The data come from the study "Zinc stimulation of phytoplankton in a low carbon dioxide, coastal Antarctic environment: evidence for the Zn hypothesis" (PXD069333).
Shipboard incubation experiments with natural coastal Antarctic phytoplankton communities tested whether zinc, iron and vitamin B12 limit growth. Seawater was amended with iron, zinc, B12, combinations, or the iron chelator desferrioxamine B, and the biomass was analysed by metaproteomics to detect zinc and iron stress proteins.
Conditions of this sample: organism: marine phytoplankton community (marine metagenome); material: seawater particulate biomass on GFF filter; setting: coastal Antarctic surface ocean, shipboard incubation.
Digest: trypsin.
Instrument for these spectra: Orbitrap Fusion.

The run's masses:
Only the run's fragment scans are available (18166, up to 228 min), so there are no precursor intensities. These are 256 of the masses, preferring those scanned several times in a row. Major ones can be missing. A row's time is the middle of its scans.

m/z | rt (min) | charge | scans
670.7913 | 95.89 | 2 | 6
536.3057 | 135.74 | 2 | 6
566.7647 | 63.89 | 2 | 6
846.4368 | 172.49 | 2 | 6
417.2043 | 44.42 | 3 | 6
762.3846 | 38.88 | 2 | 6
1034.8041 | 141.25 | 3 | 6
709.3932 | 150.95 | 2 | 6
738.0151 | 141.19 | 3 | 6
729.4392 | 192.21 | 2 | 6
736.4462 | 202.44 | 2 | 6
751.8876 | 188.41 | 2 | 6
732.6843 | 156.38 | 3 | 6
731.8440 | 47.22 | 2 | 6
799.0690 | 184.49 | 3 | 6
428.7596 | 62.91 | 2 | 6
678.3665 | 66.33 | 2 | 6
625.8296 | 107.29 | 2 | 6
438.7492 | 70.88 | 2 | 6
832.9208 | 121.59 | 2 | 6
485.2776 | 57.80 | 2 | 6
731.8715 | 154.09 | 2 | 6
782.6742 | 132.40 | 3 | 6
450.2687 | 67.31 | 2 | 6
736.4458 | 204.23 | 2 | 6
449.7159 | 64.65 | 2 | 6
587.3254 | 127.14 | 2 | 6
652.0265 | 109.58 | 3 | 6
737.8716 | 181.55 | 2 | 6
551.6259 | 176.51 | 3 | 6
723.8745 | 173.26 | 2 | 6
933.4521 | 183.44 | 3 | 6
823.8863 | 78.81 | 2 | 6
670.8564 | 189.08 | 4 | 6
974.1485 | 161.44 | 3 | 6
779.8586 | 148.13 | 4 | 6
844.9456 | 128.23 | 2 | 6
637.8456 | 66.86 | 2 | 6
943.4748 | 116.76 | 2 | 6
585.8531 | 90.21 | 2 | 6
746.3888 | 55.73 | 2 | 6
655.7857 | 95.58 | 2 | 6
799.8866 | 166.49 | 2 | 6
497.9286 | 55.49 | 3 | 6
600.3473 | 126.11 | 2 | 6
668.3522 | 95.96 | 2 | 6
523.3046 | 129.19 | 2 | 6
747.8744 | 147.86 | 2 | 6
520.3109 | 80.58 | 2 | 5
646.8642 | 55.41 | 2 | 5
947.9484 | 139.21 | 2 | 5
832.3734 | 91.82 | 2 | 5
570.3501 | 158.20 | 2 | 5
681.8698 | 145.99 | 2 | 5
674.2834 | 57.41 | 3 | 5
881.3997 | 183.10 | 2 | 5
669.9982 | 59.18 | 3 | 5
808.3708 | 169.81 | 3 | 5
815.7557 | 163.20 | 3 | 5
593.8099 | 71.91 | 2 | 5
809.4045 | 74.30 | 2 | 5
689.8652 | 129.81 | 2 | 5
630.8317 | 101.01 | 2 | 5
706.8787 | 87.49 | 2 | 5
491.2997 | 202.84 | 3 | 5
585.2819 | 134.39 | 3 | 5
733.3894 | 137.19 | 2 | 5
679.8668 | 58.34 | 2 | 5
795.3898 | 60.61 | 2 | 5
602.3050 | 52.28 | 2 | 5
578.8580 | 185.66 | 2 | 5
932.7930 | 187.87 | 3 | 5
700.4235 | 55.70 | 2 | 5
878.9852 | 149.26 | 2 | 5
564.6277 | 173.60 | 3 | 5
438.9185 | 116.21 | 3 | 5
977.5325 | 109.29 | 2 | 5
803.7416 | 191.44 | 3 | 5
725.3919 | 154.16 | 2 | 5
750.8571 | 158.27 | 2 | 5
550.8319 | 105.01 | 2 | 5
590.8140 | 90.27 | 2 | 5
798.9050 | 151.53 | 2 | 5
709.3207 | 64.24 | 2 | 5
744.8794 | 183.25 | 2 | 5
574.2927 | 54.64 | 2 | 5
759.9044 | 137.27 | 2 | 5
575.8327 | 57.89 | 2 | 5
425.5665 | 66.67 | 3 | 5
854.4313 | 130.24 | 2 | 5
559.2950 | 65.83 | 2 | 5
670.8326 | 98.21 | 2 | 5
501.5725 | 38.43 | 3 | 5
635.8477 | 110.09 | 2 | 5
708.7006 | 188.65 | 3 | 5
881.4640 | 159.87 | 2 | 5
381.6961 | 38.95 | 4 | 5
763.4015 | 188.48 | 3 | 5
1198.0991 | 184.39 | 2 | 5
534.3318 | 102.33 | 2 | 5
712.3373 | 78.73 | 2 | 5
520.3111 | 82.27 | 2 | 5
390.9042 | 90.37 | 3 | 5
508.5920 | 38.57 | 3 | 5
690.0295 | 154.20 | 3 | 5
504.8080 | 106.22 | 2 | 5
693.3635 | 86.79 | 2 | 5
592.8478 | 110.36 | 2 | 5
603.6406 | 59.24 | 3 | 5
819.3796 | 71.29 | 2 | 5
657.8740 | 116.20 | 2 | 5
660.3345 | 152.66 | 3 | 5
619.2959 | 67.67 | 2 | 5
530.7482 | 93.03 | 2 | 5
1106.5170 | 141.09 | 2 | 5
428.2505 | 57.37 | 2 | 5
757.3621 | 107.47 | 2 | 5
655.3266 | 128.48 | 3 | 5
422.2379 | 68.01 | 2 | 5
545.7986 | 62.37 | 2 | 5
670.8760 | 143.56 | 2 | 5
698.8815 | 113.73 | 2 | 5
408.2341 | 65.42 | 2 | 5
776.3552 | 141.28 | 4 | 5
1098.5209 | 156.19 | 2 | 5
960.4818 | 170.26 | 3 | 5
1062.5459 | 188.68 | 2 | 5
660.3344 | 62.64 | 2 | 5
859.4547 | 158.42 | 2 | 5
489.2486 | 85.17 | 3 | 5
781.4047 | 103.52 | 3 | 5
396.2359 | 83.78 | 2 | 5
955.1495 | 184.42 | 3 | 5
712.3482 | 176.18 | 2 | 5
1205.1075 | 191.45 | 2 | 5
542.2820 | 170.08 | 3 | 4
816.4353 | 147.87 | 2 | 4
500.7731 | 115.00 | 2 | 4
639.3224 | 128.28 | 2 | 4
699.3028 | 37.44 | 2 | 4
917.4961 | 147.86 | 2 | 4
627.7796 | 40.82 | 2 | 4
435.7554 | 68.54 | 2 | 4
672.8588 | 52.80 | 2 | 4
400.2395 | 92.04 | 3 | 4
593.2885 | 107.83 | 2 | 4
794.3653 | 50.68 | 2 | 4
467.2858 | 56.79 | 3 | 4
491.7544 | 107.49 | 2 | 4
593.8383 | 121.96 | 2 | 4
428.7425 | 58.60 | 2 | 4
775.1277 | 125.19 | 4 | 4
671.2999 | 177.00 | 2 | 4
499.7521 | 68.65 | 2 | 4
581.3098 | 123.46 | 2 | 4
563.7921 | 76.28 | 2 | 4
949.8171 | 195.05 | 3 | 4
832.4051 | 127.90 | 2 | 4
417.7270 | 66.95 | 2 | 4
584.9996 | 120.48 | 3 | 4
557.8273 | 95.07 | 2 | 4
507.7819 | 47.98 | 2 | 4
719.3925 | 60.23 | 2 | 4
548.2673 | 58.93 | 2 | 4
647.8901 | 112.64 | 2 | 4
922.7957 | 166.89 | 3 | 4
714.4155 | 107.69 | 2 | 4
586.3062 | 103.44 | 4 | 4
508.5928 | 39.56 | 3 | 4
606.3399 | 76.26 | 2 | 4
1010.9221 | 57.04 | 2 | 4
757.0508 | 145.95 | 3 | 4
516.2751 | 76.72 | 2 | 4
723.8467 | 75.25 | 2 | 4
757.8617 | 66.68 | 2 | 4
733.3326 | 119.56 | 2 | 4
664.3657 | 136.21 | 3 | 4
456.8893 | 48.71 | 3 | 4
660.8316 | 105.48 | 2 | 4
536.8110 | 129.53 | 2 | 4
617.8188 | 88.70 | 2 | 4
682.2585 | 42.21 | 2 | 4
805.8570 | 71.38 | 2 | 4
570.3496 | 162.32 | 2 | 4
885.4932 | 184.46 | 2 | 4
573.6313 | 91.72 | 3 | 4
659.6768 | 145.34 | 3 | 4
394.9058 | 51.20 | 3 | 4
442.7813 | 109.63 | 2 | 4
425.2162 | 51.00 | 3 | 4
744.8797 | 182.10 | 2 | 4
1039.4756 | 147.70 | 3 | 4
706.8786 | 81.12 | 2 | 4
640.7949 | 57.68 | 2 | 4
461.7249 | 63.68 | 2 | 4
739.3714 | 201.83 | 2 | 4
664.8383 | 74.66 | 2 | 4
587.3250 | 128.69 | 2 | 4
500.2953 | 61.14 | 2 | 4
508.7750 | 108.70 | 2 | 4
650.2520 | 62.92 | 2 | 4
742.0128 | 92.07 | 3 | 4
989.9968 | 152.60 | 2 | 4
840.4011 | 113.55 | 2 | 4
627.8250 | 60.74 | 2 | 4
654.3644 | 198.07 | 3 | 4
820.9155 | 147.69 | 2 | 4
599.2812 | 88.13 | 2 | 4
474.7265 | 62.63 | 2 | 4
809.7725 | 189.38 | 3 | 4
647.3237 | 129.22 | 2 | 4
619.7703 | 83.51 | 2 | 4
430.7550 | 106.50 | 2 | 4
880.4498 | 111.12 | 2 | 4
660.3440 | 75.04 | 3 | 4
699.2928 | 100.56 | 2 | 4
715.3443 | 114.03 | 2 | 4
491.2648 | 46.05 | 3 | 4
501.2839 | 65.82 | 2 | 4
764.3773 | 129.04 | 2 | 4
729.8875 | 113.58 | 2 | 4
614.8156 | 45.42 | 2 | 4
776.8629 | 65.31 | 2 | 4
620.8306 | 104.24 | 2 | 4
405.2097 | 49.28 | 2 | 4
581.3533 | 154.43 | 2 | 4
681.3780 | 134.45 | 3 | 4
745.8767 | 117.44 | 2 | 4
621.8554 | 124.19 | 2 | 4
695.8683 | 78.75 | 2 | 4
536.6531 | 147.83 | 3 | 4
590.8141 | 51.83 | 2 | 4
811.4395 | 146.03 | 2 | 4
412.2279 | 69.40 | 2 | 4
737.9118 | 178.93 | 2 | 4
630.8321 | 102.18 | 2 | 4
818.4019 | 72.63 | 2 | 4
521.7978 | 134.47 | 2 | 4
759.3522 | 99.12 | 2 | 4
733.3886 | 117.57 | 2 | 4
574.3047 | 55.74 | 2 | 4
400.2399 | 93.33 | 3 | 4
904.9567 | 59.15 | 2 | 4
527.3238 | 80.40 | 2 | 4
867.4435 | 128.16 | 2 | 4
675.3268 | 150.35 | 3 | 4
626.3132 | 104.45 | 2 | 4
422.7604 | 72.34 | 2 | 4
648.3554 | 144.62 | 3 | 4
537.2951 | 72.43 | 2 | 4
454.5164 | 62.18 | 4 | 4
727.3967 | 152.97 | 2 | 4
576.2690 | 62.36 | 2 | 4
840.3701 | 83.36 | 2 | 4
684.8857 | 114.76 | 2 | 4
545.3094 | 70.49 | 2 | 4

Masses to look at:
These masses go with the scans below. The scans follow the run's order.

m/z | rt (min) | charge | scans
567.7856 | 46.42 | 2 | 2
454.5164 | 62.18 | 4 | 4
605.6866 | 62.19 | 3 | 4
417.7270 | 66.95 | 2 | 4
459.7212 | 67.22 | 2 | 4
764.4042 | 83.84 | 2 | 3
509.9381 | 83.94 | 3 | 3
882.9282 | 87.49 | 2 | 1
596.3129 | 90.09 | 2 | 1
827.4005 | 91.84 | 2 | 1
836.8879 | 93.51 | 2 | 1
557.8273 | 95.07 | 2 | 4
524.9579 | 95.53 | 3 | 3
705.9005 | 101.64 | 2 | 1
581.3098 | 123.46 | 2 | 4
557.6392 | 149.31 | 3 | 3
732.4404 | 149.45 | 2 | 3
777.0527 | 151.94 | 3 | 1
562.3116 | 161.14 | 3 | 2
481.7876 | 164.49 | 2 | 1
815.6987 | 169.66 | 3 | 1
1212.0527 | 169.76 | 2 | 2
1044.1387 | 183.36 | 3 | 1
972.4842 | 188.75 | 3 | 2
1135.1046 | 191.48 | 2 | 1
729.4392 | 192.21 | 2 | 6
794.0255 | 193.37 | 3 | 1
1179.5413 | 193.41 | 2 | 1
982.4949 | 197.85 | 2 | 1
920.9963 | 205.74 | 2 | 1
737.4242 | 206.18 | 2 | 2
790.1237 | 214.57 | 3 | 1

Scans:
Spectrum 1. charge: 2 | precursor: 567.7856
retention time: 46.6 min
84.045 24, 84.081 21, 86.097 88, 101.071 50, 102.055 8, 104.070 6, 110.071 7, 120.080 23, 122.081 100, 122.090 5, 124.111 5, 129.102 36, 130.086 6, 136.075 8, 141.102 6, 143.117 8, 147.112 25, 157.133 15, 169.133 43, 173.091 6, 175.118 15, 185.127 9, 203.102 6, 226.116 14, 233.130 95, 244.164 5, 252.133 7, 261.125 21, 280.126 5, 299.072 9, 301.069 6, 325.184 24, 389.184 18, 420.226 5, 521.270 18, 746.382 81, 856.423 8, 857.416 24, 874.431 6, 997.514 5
Candidate sequences:
1. M(ox)IQPQTC(cam)LK [0.99]
Fragment ions: 233.130: a2, 86.097: imm. L/I, 746.382: y6, 101.071: imm. Q, 129.102: y1-H2O, 147.112: y1, 325.184: b3-CH4SO, 857.416: y7-NH3, 84.045: imm. Q-NH3, 84.081: imm. K-NH3, 261.125: b2, 389.184: b3, 521.270: y4, 226.116: int QP, 856.423: y7-H2O, 252.133: y4-H2O^2, 874.431: y7, 130.086: y1-NH3, 420.226: y3

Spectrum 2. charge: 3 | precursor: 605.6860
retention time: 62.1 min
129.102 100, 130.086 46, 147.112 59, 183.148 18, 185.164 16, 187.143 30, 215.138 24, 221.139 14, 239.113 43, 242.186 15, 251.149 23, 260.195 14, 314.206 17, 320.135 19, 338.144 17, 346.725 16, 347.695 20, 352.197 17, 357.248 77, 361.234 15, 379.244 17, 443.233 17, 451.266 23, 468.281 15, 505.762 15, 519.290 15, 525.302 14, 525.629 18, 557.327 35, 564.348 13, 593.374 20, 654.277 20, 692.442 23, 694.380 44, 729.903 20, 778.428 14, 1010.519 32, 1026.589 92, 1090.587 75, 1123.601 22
Candidate sequences: unidentified

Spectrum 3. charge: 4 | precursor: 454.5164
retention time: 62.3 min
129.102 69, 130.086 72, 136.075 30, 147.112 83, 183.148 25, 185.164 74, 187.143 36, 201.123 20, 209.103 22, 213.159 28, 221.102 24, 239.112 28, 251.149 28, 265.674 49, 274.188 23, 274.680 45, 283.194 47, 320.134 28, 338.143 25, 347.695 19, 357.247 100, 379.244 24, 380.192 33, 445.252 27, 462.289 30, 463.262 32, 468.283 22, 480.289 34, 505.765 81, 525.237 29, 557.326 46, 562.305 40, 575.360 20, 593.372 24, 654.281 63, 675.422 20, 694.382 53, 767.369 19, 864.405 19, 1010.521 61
Candidate sequences: no peptide assigned

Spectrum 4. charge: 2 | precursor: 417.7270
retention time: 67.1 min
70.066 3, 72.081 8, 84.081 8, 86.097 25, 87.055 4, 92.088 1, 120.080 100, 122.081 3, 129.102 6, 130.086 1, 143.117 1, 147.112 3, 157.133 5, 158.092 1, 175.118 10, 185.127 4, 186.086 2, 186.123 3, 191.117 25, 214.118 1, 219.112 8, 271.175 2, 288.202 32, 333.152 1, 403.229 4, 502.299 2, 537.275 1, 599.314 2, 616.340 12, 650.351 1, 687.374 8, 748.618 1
Candidate sequences:
1. FANVDIR [0.99]
Fragment ions: 120.080: imm. F, 288.202: y2, 86.097: imm. L/I, 191.117: a2, 616.340: y5, 175.118: y1, 219.112: b2, 687.374: y6, 72.081: imm. V, 403.229: y3, 87.055: imm. N, 186.123: int NV-CO, 271.175: y2-NH3, 186.086: int AN, 599.314: y5-NH3, 502.299: y4, 158.092: y1-NH3, 214.118: int NV, 333.152: b3

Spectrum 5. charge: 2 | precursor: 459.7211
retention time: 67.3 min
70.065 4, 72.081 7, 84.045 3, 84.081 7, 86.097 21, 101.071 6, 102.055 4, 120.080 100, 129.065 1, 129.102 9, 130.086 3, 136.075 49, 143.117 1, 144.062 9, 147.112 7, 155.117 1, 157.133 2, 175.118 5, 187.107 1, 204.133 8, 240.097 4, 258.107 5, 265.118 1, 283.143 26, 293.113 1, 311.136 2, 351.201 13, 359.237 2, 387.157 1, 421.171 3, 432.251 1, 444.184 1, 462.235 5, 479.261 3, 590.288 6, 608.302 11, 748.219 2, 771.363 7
Candidate sequences:
1. FYEQFGK [0.99]
Fragment ions: 120.080: imm. F, 136.075: imm. Y, 283.143: a2, 351.201: y3, 608.302: y5, 129.102: y1-H2O, 204.133: y2, 147.112: y1, 771.363: y6, 84.081: imm. K-NH3, 101.071: imm. Q, 590.288: y5-H2O, 258.107: int EQ, 462.235: y4-NH3, 240.097: int EQ-H2O, 102.055: imm. E, 479.261: y4, 130.086: y1-NH3, 421.171: int YEQ, 84.045: imm. E-H2O, 311.136: b2, 265.118: int YE-CO, 293.113: int YE, 187.107: y2-NH3

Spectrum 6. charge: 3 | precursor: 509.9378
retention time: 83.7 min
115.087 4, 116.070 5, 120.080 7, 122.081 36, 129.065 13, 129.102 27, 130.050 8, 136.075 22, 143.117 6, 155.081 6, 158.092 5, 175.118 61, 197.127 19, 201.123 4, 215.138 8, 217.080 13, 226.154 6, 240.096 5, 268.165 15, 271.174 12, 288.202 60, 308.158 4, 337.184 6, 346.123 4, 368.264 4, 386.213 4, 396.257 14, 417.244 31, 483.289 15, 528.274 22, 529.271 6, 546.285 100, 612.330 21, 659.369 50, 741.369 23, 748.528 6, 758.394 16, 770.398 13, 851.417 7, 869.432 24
Candidate sequences:
1. KPGLSEEQIEEIR [0.99]
Fragment ions: 546.285: y4, 175.118: y1, 288.202: y2, 659.369: y5, 417.244: y3, 869.432: b8, 741.369: b7, 528.274: y4-H2O, 612.330: b6, 268.165: int PGL, 483.289: b5, 396.257: b4, 770.398: y6-NH3, 217.080: int SE, 271.174: y2-NH3, 851.417: b8-H2O, 226.154: b2, 155.081: int PG, 158.092: y1-NH3, 368.264: a4, 346.123: int SEE, 201.123: int LS

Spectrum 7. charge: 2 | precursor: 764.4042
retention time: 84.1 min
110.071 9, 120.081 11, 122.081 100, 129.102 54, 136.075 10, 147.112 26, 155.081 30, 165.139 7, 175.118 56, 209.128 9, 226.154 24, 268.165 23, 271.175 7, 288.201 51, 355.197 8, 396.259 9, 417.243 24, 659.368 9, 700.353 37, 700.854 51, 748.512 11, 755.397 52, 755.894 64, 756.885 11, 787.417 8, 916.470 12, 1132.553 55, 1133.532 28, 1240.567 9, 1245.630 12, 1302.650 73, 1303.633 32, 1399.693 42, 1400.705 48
The same neutral mass as scan 6, in a different charge state and at about the same time. Shared peaks include that scan's b2, b4, y1, y2, y3 and y5.
Candidate sequences:
1. KPGLSEEQIEEIR [0.99]
Fragment ions: 1302.650: y11, 755.894: precursor-NH3^2, 175.118: y1, 1132.553: y9, 755.397: precursor-H2O^2, 700.854: y12^2 isotope, 288.201: y2, 1400.705: y12 isotope, 1399.693: y12, 700.353: y12^2, 155.081: int PG, 417.243: y3, 226.154: b2, 268.165: int PGL, 916.470: y7, 1245.630: y10, 396.259: b4, 659.368: y5, 209.128: b2-NH3, 355.197: int PGLS, 271.175: y2-NH3

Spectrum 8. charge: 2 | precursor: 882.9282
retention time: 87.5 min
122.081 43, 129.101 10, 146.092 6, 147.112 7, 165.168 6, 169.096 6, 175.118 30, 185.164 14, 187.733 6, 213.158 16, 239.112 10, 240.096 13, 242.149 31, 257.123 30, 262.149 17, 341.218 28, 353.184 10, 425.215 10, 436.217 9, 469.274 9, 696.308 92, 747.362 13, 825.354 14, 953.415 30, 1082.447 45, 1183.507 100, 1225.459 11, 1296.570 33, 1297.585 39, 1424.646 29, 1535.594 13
Candidate sequences:
1. VLQQLTEQEPC(pam)YSR [0.75]
Fragment ions: 1183.507: y9, 696.308: y5, 1082.447: y8, 1296.570: y10, 242.149: int LQ, 953.415: y7, 175.118: y1, 257.123: int QQ, 1424.646: y11, 341.218: b3, 262.149: y2, 213.158: b2, 185.164: a2, 825.354: y6, 425.215: y3, 469.274: b4

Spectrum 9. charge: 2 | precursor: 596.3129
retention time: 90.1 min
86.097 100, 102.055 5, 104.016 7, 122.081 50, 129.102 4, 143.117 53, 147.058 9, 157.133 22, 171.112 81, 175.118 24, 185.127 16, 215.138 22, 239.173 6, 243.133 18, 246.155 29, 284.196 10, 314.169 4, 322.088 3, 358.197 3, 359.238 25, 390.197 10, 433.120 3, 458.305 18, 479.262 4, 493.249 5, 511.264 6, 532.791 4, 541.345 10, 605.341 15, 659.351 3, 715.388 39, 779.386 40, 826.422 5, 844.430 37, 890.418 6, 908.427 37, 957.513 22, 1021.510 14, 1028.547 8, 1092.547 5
Candidate sequences:
1. VALEC(pam)M(ox)VLAR [0.90]
Fragment ions: 86.097: imm. L/I, 171.112: b2, 143.117: a2, 779.386: y6, 715.388: y6-CH4SO, 908.427: y7, 844.430: y7-CH4SO, 246.155: y2, 359.238: y3, 175.118: y1, 215.138: int LE-CO, 157.133: int AL-CO, 957.513: y8-CH4SO, 458.305: y4, 243.133: int LE, 185.127: int AL, 605.341: y5, 1021.510: y8, 390.197: y6^2, 541.345: y5-CH4SO, 284.196: b3, 1028.547: y9-CH4SO, 890.418: y7-H2O, 511.264: y8^2, 1092.547: y9, 102.055: imm. E, 314.169: int ALE, 479.262: y8-CH4SO^2, 358.197: y6-CH4SO^2, 322.088: int C(pam)M(ox)

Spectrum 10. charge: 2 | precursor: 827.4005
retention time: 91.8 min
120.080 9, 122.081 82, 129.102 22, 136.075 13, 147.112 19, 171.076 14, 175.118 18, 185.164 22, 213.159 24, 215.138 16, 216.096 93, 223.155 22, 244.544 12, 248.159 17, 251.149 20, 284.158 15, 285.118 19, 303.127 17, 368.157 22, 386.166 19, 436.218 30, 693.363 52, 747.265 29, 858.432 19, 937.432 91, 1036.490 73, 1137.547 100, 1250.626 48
Candidate sequences:
1. TNSTLTVEDSGIGMTK [0.75]
Fragment ions: 1137.547: y11, 216.096: b2, 937.432: y9, 1036.490: y10, 693.363: y7, 1250.626: y12, 436.218: y4, 129.102: y1-H2O, 147.112: y1, 285.118: b3-H2O, 386.166: b4-H2O, 303.127: b3, 248.159: y2, 215.138: int TL

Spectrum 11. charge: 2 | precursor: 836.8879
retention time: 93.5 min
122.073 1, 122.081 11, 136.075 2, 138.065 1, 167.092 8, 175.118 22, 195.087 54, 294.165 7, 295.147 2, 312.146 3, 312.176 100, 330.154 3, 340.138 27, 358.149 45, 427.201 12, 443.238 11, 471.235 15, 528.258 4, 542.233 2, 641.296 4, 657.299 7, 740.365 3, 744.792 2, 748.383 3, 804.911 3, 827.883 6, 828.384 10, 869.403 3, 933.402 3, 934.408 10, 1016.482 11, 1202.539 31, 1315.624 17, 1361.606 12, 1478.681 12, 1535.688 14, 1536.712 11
Candidate sequences:
1. HGYIGEFEVVDDHR [0.75]
Fragment ions: 312.176: y2, 195.087: b2, 358.149: b3, 1202.539: y10, 340.138: b3-H2O, 175.118: y1, 1315.624: y11, 471.235: b4, 1535.688: y13, 427.201: y3, 1478.681: y12, 1361.606: b12, 443.238: a4, 1016.482: y8, 828.384: precursor-NH3^2, 167.092: a2, 657.299: b6, 294.165: y2-H2O, 827.883: precursor-H2O^2, 641.296: y5, 528.258: b5, 740.365: y6, 330.154: a3, 869.403: y7, 933.402: b8, 542.233: y4, 295.147: y2-NH3, 136.075: imm. Y

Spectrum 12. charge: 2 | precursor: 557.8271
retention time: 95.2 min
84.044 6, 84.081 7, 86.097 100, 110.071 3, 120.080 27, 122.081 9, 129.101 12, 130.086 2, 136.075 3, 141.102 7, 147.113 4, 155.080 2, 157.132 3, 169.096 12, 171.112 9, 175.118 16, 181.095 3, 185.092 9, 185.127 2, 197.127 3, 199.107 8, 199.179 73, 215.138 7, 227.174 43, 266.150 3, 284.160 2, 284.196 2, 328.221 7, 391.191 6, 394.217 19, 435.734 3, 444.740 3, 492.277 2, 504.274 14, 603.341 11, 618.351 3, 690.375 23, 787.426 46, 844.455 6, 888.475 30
Candidate sequences:
1. LITPSVISER [0.75]
Fragment ions: 86.097: imm. L/I, 199.179: a2, 787.426: y7, 227.174: b2, 888.475: y8, 690.375: y6, 394.217: y7^2, 175.118: y1, 504.274: y4, 603.341: y5, 171.112: int TP-CO, 185.092: int PS, 199.107: int TP, 215.138: int IT, 328.221: b3, 391.191: y3, 84.044: imm. E-H2O, 266.150: int PSV-H2O, 444.740: y8^2, 197.127: int IT-H2O, 435.734: y8-H2O^2, 181.095: int TP-H2O, 284.160: int PSV, 492.277: y9-H2O^2

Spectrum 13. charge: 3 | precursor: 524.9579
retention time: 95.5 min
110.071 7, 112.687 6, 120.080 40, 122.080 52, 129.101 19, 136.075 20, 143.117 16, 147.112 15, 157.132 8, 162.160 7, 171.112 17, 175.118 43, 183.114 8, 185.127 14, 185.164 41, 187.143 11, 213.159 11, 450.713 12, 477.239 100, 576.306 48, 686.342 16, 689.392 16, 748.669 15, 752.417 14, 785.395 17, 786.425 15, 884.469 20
Candidate sequences:
1. KAEIDEVVLVGGSTR [0.90]
Fragment ions: 477.239: y5, 576.306: y6, 175.118: y1, 185.164: int VL-CO, 884.469: b8, 785.395: b7, 689.392: y7, 213.159: int VL, 183.114: b2-NH3

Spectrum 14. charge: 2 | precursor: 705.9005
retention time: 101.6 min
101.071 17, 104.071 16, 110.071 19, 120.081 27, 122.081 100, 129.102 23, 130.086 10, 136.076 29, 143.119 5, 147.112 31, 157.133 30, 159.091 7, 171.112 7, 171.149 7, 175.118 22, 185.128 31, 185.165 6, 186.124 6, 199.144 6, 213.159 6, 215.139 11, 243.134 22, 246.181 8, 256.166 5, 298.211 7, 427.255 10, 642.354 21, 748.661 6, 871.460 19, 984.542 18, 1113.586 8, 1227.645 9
Candidate sequences:
1. ALIELTQGPNQVK [0.99]
Fragment ions: 185.128: b2, 147.112: y1, 157.133: a2, 129.102: y1-H2O, 642.354: y6, 871.460: y8, 984.542: y9, 101.071: imm. Q, 427.255: b4, 130.086: y1-NH3, 246.181: y2, 1113.586: y10, 298.211: b3

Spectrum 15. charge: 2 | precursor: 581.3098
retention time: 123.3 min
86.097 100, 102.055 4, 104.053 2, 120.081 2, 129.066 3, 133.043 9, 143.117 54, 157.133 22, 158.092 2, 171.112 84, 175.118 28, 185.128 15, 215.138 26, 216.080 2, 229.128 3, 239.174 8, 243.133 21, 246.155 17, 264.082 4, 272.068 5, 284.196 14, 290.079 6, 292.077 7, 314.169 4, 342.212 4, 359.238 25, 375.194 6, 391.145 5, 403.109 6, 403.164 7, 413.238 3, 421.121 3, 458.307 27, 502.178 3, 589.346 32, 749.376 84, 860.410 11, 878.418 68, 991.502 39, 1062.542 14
Compared with scan 9, this peptide measures about 30.01 Da lighter. Shared peaks include scan 9's b2, b3, y1, y2, y3 and y4. Shifted by that mass, divided by the ion's charge: that scan's y6 to 749.376, y6^2 to 375.194, y7 to 878.418, y8 to 991.502, y9 to 1062.542.
Candidate sequences:
1. VALEC(cam)MVLAR [0.99]
Fragment ions: 86.097: imm. L/I, 171.112: b2, 749.376: y6, 878.418: y7, 143.117: a2, 991.502: y8, 589.346: y5, 175.118: y1, 458.307: y4, 215.138: int LE-CO, 359.238: y3, 157.133: int AL-CO, 243.133: int LE, 246.155: y2, 185.128: int AL, 1062.542: y9, 284.196: b3, 860.410: y7-H2O, 133.043: imm. C(cam), 292.077: int C(cam)M, 403.164: int LEC(cam), 375.194: y6^2, 290.079: int EC(cam), 403.109: int EC(cam)M-H2O, 391.145: int C(cam)MV, 272.068: int EC(cam)-H2O, 102.055: imm. E, 314.169: int ALE, 342.212: y3-NH3, 264.082: int C(cam)M-CO, 421.121: int EC(cam)M, 413.238: b4, 229.128: y2-NH3, 158.092: y1-NH3, 104.053: imm. M

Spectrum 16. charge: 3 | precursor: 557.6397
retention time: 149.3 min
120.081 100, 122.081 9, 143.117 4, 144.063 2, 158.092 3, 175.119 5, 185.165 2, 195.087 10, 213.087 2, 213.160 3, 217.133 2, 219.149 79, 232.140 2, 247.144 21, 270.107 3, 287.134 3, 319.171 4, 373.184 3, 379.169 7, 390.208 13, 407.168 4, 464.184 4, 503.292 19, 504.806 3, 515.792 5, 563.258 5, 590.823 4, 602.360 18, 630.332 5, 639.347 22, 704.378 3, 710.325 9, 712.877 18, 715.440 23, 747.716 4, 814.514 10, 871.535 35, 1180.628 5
Candidate sequences:
1. FVFPDGHGVIVLASGR [0.99]
Fragment ions: 120.081: imm. F, 219.149: a2, 871.535: y9, 715.440: y7, 639.347: y13^2, 247.144: b2, 503.292: y5, 712.877: y14^2, 602.360: y6, 390.208: y4, 195.087: int GH, 814.514: y8, 563.258: int PDGHGV, 1180.628: y12, 175.119: y1, 319.171: y3, 590.823: y12^2, 407.168: int PDGH, 158.092: y1-NH3, 704.378: y14-NH3^2, 213.160: int VI, 504.806: y10^2, 373.184: y4-NH3, 270.107: int PDG, 232.140: y2, 185.165: int VI-CO, 213.087: int PD

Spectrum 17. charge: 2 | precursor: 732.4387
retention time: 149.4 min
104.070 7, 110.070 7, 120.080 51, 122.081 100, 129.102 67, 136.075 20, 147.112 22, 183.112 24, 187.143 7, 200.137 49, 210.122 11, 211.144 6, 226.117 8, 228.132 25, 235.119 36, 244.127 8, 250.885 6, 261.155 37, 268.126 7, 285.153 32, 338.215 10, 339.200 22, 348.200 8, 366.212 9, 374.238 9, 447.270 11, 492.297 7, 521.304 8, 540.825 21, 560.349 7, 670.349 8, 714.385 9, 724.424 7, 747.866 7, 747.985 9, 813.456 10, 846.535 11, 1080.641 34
Candidate sequences:
1. QVGVPHLVIFLNK [0.99]
Fragment ions: 129.102: y1-H2O, 120.080: imm. F, 200.137: a2, 261.155: y2, 235.119: int PH, 1080.641: y9, 285.153: b3, 228.132: b2, 147.112: y1, 540.825: y9^2, 846.535: y7, 447.270: int VPHL, 210.122: b2-H2O, 813.456: b8-NH3, 374.238: y3, 366.212: b7^2, 714.385: b7-NH3, 521.304: y4, 348.200: int PHL, 244.127: y2-NH3, 492.297: y8^2, 110.070: imm. H, 560.349: int PHLVI, 268.126: b3-NH3

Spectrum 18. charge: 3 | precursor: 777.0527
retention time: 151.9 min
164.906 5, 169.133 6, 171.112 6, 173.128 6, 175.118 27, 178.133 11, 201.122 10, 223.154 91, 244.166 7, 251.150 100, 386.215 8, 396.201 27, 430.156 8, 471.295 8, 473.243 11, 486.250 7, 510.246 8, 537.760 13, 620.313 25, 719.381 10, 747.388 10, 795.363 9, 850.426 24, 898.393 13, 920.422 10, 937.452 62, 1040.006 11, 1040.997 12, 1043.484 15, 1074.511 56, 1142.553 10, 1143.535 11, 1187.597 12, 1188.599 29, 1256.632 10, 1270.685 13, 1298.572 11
Candidate sequences:
1. HLYSLEANDVIHSMVFSPNR [0.99]
Fragment ions: 251.150: b2, 223.154: a2, 937.452: y8, 1074.511: y9, 175.118: y1, 396.201: b3-H2O, 620.313: y5, 850.426: y7, 1043.484: b9, 537.760: y9^2, 1187.597: y10, 473.243: y4, 1040.006: y18^2, 719.381: y6, 201.122: int SL, 920.422: y8-NH3, 1142.553: b10, 430.156: int EAND, 386.215: y3, 173.128: int SL-CO

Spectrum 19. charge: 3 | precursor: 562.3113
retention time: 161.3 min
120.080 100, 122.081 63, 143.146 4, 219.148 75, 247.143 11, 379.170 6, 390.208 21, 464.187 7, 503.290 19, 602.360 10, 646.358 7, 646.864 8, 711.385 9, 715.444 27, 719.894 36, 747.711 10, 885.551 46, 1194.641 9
Candidate sequences: no confident match

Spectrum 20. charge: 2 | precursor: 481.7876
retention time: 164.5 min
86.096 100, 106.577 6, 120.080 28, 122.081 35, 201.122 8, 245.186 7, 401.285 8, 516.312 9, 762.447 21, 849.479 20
Candidate sequences:
1. ISFVDILR [0.99]
Fragment ions: 86.096: imm. L/I, 120.080: imm. F, 762.447: y6, 849.479: y7, 516.312: y4, 401.285: y3, 201.122: b2

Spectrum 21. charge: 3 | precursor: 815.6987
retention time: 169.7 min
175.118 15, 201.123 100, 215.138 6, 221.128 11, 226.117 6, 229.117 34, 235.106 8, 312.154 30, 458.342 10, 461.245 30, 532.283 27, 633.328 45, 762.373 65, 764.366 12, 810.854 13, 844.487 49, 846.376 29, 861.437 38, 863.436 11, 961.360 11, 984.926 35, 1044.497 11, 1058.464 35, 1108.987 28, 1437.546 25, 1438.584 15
Candidate sequences:
1. DITFNYASTDTADFVETATANR + a sodium ion in place of a proton (+21.982 Da) (site open) [0.90]
Fragment ions: 201.123: a2, 762.373: y7, 633.328: y6, 861.437: y8, 1058.464: y19^2, 984.926: y18^2, 229.117: b2, 312.154: b3-H2O, 461.245: y4, 846.376: y16^2, 1108.987: y20^2, 532.283: y5, 175.118: y1, 810.854: y15^2, 235.106: int YA, 215.138: int IT

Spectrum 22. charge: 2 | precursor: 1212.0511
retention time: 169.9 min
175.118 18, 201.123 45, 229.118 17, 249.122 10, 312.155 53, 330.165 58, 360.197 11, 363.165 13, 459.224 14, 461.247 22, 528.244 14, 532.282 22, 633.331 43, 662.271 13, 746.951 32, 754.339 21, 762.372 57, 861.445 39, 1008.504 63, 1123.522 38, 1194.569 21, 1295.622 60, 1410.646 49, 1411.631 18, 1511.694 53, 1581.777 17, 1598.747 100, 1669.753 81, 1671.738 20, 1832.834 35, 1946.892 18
Compared with scan 21, this peptide measures about 21.99 Da lighter. Shared peaks include scan 21's b2, y1, y4, y5, y6, y7 and y8.
Candidate sequences:
1. DITFNYASTDTADFVETATANR [0.99]
Fragment ions: 1598.747: y15, 1669.753: y16, 1008.504: y9, 1295.622: y12, 330.165: b3, 762.372: y7, 312.155: b3-H2O, 1511.694: y14, 1410.646: y13, 201.123: a2, 633.331: y6, 861.445: y8, 1123.522: y10, 1832.834: y17, 532.282: y5, 461.247: y4, 754.339: b6, 1194.569: y11, 1946.892: y18, 175.118: y1, 229.118: b2, 459.224: b4-H2O, 363.165: int TFN, 360.197: y3, 249.122: int TF

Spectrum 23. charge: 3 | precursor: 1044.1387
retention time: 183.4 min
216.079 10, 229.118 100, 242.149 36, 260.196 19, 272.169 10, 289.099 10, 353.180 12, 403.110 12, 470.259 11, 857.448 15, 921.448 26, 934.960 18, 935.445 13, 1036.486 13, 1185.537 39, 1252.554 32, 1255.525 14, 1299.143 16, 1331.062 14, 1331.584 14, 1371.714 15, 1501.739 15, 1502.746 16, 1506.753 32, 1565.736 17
Candidate sequences:
1. VELQC(cam)MGVDDDGFVSLLTDDGGM(ox)REDIK [0.90]
Fragment ions: 229.118: b2, 1185.537: y22^2, 242.149: int LQ, 1252.554: y11, 921.448: y8, 260.196: y2, 934.960: y17^2, 1565.736: y14, 1502.746: y14-CH4SO isotope, 1501.739: y14-CH4SO, 857.448: y8-CH4SO, 1331.062: y24^2, 1036.486: y9, 403.110: int DDDG, 470.259: b4, 289.099: int QC(cam)

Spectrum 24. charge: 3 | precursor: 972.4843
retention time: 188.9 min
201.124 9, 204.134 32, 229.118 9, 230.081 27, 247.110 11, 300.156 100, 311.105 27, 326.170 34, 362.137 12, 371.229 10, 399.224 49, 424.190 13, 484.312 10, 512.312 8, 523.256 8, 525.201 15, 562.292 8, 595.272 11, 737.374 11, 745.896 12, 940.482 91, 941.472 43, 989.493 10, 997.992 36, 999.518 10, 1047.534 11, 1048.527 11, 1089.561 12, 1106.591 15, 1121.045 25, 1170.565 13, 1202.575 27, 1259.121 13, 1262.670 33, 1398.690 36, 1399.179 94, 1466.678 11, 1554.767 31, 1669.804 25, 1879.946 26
Candidate sequences:
1. GIEVLYMIDPIDEYATQQLKEFDGK [0.90]
Fragment ions: 300.156: b3, 399.224: b4, 941.472: y16^2, 326.170: int IDP, 204.134: y2, 1202.575: y20^2, 1121.045: y19^2, 1259.121: y21^2, 595.272: y5, 484.312: a5, 371.229: a4, 512.312: b5

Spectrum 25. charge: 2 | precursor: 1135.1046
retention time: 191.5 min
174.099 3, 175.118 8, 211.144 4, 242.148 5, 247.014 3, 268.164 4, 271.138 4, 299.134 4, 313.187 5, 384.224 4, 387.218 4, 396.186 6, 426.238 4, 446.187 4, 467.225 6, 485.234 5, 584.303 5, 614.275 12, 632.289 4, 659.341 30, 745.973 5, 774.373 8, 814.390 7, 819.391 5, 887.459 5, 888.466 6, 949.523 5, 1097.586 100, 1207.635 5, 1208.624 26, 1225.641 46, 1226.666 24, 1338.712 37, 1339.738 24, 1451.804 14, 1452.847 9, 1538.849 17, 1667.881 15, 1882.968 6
Candidate sequences:
1. VSVTGSAESLIQPLLDNQLER [0.99]
Fragment ions: 1097.586: y9, 1225.641: y10, 1338.712: y11, 659.341: y5, 1208.624: y10-NH3, 1538.849: y13, 1667.881: y14, 1451.804: y12, 774.373: y6, 175.118: y1, 1882.968: y17, 1207.635: y10-H2O, 242.148: int IQ, 887.459: y7, 584.303: b7-H2O, 485.234: int NQLE, 426.238: b5-H2O, 387.218: b4, 211.144: int PL, 268.164: b3-H2O

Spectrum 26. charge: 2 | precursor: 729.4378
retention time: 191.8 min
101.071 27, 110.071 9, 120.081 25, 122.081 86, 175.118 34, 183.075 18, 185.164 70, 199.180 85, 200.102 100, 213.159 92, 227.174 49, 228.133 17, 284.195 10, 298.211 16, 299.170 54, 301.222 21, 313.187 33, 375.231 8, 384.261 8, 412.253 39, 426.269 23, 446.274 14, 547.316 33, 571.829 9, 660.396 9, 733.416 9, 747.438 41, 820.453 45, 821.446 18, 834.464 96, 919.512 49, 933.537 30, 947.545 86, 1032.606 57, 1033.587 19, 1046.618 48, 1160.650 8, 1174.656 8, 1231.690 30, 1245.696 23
Candidate sequences:
1. LVAQVISSLTASLR [0.50]
2. LLAQVVSSITASLR [0.20]
3. LIGQIVSSITASLR [0.15]
Fragment ions, taking the likeliest candidate: 200.102: int AQ, 834.464: y8, 213.159: b2, 947.545: y9, 185.164: a2, 299.170: int VAQ, 1046.618: y10, 747.438: y7, 412.253: b4, 175.118: y1, 547.316: y5, 101.071: imm. Q, 1245.696: y12, 228.133: int QV, 446.274: y4, 284.195: b3, 660.396: y6, 1174.656: y11, 384.261: a4, 375.231: y3

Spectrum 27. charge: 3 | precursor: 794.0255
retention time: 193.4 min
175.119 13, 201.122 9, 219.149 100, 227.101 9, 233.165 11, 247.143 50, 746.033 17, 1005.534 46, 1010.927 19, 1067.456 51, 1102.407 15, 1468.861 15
Candidate sequences:
1. VFISDNC(cam)DELC(cam)PEWLSFVK with a sodium ion in place of a proton (+21.982 Da) (unlocalised) [0.40]
Fragment ions: 219.149: a2, 1067.456: y17^2, 247.143: b2, 1005.534: y8, 1010.927: y16^2, 1102.407: b9, 201.122: int IS, 227.101: int PE

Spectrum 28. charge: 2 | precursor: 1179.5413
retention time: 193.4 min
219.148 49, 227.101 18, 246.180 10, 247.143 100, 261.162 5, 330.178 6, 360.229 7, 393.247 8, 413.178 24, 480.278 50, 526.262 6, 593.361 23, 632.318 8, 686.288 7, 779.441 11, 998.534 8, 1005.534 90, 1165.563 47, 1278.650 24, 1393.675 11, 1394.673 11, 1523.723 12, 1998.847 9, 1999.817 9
Candidate sequences:
1. VFISDNC(cam)DELC(cam)PEWLSFVK [0.99]
Fragment ions: 247.143: b2, 1005.534: y8, 480.278: y4, 219.148: a2, 1165.563: y9, 1278.650: y10, 413.178: int PEW, 593.361: y5, 227.101: int PE, 779.441: y6, 246.180: y2, 1998.847: y16, 393.247: y3, 360.229: b3, 526.262: int PEWL

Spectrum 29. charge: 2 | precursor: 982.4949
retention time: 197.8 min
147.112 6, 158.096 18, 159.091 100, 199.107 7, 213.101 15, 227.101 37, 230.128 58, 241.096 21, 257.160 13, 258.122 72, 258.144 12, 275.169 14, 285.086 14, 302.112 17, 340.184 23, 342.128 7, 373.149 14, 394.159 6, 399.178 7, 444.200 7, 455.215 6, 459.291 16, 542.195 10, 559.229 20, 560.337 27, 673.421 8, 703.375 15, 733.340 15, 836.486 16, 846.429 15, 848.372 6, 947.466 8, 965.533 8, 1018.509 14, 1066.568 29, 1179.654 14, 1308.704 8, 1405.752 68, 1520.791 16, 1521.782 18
Candidate sequences:
1. WAWDPELTEYITAIQK [0.99]
Fragment ions: 159.091: imm. W, 258.122: b2, 1405.752: y12, 230.128: a2, 227.101: int PE, 1066.568: y9, 560.337: y5, 340.184: int PEL, 559.229: b4, 1521.782: y13 isotope, 302.112: int WD, 836.486: y7, 459.291: y4, 1520.791: y13, 733.340: int PELTEY, 703.375: y12^2, 275.169: y2, 1179.654: y10, 373.149: int AWD, 257.160: y2-H2O, 258.144: y2-NH3, 673.421: y6, 965.533: y8, 1308.704: y11, 342.128: int DPE, 444.200: b3, 199.107: int PE-CO, 394.159: int TEY, 147.112: y1

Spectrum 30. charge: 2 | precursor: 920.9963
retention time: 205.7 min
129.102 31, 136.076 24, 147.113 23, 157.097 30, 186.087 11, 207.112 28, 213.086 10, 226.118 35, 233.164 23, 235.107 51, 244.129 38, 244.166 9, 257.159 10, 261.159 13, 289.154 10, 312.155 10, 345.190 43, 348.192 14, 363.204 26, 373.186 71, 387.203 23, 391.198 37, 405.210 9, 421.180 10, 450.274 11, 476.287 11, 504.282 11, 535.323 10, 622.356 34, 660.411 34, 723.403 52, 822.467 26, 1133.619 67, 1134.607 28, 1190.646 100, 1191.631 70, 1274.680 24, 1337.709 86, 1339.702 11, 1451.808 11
Candidate sequences:
1. GVSFIFGPDVVSTFLQK [0.98]
Fragment ions: 1190.646: y11, 1337.709: y12, 373.186: b4-H2O, 1133.619: y10, 723.403: y6, 235.107: int SF, 244.129: b3, 391.198: b4, 226.118: b3-H2O, 129.102: a2, 157.097: b2, 207.112: int SF-CO, 822.467: y7, 363.204: a4, 147.113: y1, 233.164: int FI-CO, 348.192: int SFI, 261.159: int FI, 504.282: b5, 476.287: a5, 213.086: int PD, 312.155: int PDV, 535.323: y4, 257.159: y2-H2O

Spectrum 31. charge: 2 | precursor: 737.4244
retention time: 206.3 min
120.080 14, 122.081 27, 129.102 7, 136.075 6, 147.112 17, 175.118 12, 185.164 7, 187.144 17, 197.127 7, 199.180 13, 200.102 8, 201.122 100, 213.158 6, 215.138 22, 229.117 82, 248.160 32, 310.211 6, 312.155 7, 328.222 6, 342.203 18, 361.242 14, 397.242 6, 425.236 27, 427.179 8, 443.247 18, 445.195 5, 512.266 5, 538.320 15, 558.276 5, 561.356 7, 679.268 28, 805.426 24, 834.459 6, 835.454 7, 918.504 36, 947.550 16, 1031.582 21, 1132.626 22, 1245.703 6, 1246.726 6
Candidate sequences:
1. DILTLLDESLITK [0.99]
Fragment ions: 201.122: a2, 229.117: b2, 918.504: y8, 248.160: y2, 425.236: b4-H2O, 805.426: y7, 1132.626: y10, 215.138: int LT, 1031.582: y9, 443.247: b4, 342.203: b3, 187.144: int LT-CO, 147.112: y1, 538.320: b5-H2O, 361.242: y3, 561.356: y5, 129.102: y1-H2O, 197.127: int LT-H2O, 310.211: int ILT-H2O, 328.222: int ILT

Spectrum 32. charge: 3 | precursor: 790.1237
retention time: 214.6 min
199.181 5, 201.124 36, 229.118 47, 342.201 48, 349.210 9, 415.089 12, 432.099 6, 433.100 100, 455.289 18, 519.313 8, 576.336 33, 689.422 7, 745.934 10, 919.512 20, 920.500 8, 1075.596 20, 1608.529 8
Candidate sequences:
1. DILLLDVTPLSLGVETLGGITTK [0.90]
Fragment ions: 342.201: b3, 229.118: b2, 201.124: a2, 576.336: y6, 919.512: y9, 1075.596: y11, 455.289: b4, 349.210: y3, 519.313: y5, 689.422: y7

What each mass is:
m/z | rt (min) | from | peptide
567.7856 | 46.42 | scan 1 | M(ox)IQPQTC(cam)LK
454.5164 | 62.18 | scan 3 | unknown
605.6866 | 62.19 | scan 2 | unknown
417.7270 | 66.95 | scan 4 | FANVDIR
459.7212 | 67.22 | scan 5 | FYEQFGK
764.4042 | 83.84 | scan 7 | KPGLSEEQIEEIR
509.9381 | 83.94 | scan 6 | KPGLSEEQIEEIR
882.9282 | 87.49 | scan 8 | VLQQLTEQEPC(pam)YSR (uncertain)
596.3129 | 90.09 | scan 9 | VALEC(pam)M(ox)VLAR
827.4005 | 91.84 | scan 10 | TNSTLTVEDSGIGMTK (uncertain)
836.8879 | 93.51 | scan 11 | HGYIGEFEVVDDHR (uncertain)
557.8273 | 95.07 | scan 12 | LITPSVISER (uncertain)
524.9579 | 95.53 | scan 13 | KAEIDEVVLVGGSTR
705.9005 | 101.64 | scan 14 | ALIELTQGPNQVK
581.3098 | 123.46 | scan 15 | VALEC(cam)MVLAR
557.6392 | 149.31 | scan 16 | FVFPDGHGVIVLASGR
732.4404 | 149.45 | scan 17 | QVGVPHLVIFLNK
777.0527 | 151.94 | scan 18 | HLYSLEANDVIHSMVFSPNR
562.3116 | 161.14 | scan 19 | unknown
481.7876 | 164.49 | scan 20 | ISFVDILR
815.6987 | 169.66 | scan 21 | DITFNYASTDTADFVETATANR plus a sodium ion in place of a proton (+21.982 Da), site not determined
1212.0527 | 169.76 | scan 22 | DITFNYASTDTADFVETATANR
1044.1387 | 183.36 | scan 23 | VELQC(cam)MGVDDDGFVSLLTDDGGM(ox)REDIK
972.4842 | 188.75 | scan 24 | GIEVLYMIDPIDEYATQQLKEFDGK
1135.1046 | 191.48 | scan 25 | VSVTGSAESLIQPLLDNQLER
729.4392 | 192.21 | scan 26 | LVAQVISSLTASLR (uncertain)
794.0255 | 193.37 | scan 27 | VFISDNC(cam)DELC(cam)PEWLSFVK and a sodium ion in place of a proton (+21.982 Da), position not fixed by the fragments (only a guess)
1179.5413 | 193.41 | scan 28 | VFISDNC(cam)DELC(cam)PEWLSFVK
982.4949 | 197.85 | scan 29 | WAWDPELTEYITAIQK
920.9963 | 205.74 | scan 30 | GVSFIFGPDVVSTFLQK
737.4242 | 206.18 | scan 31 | DILTLLDESLITK
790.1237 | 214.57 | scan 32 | DILLLDVTPLSLGVETLGGITTK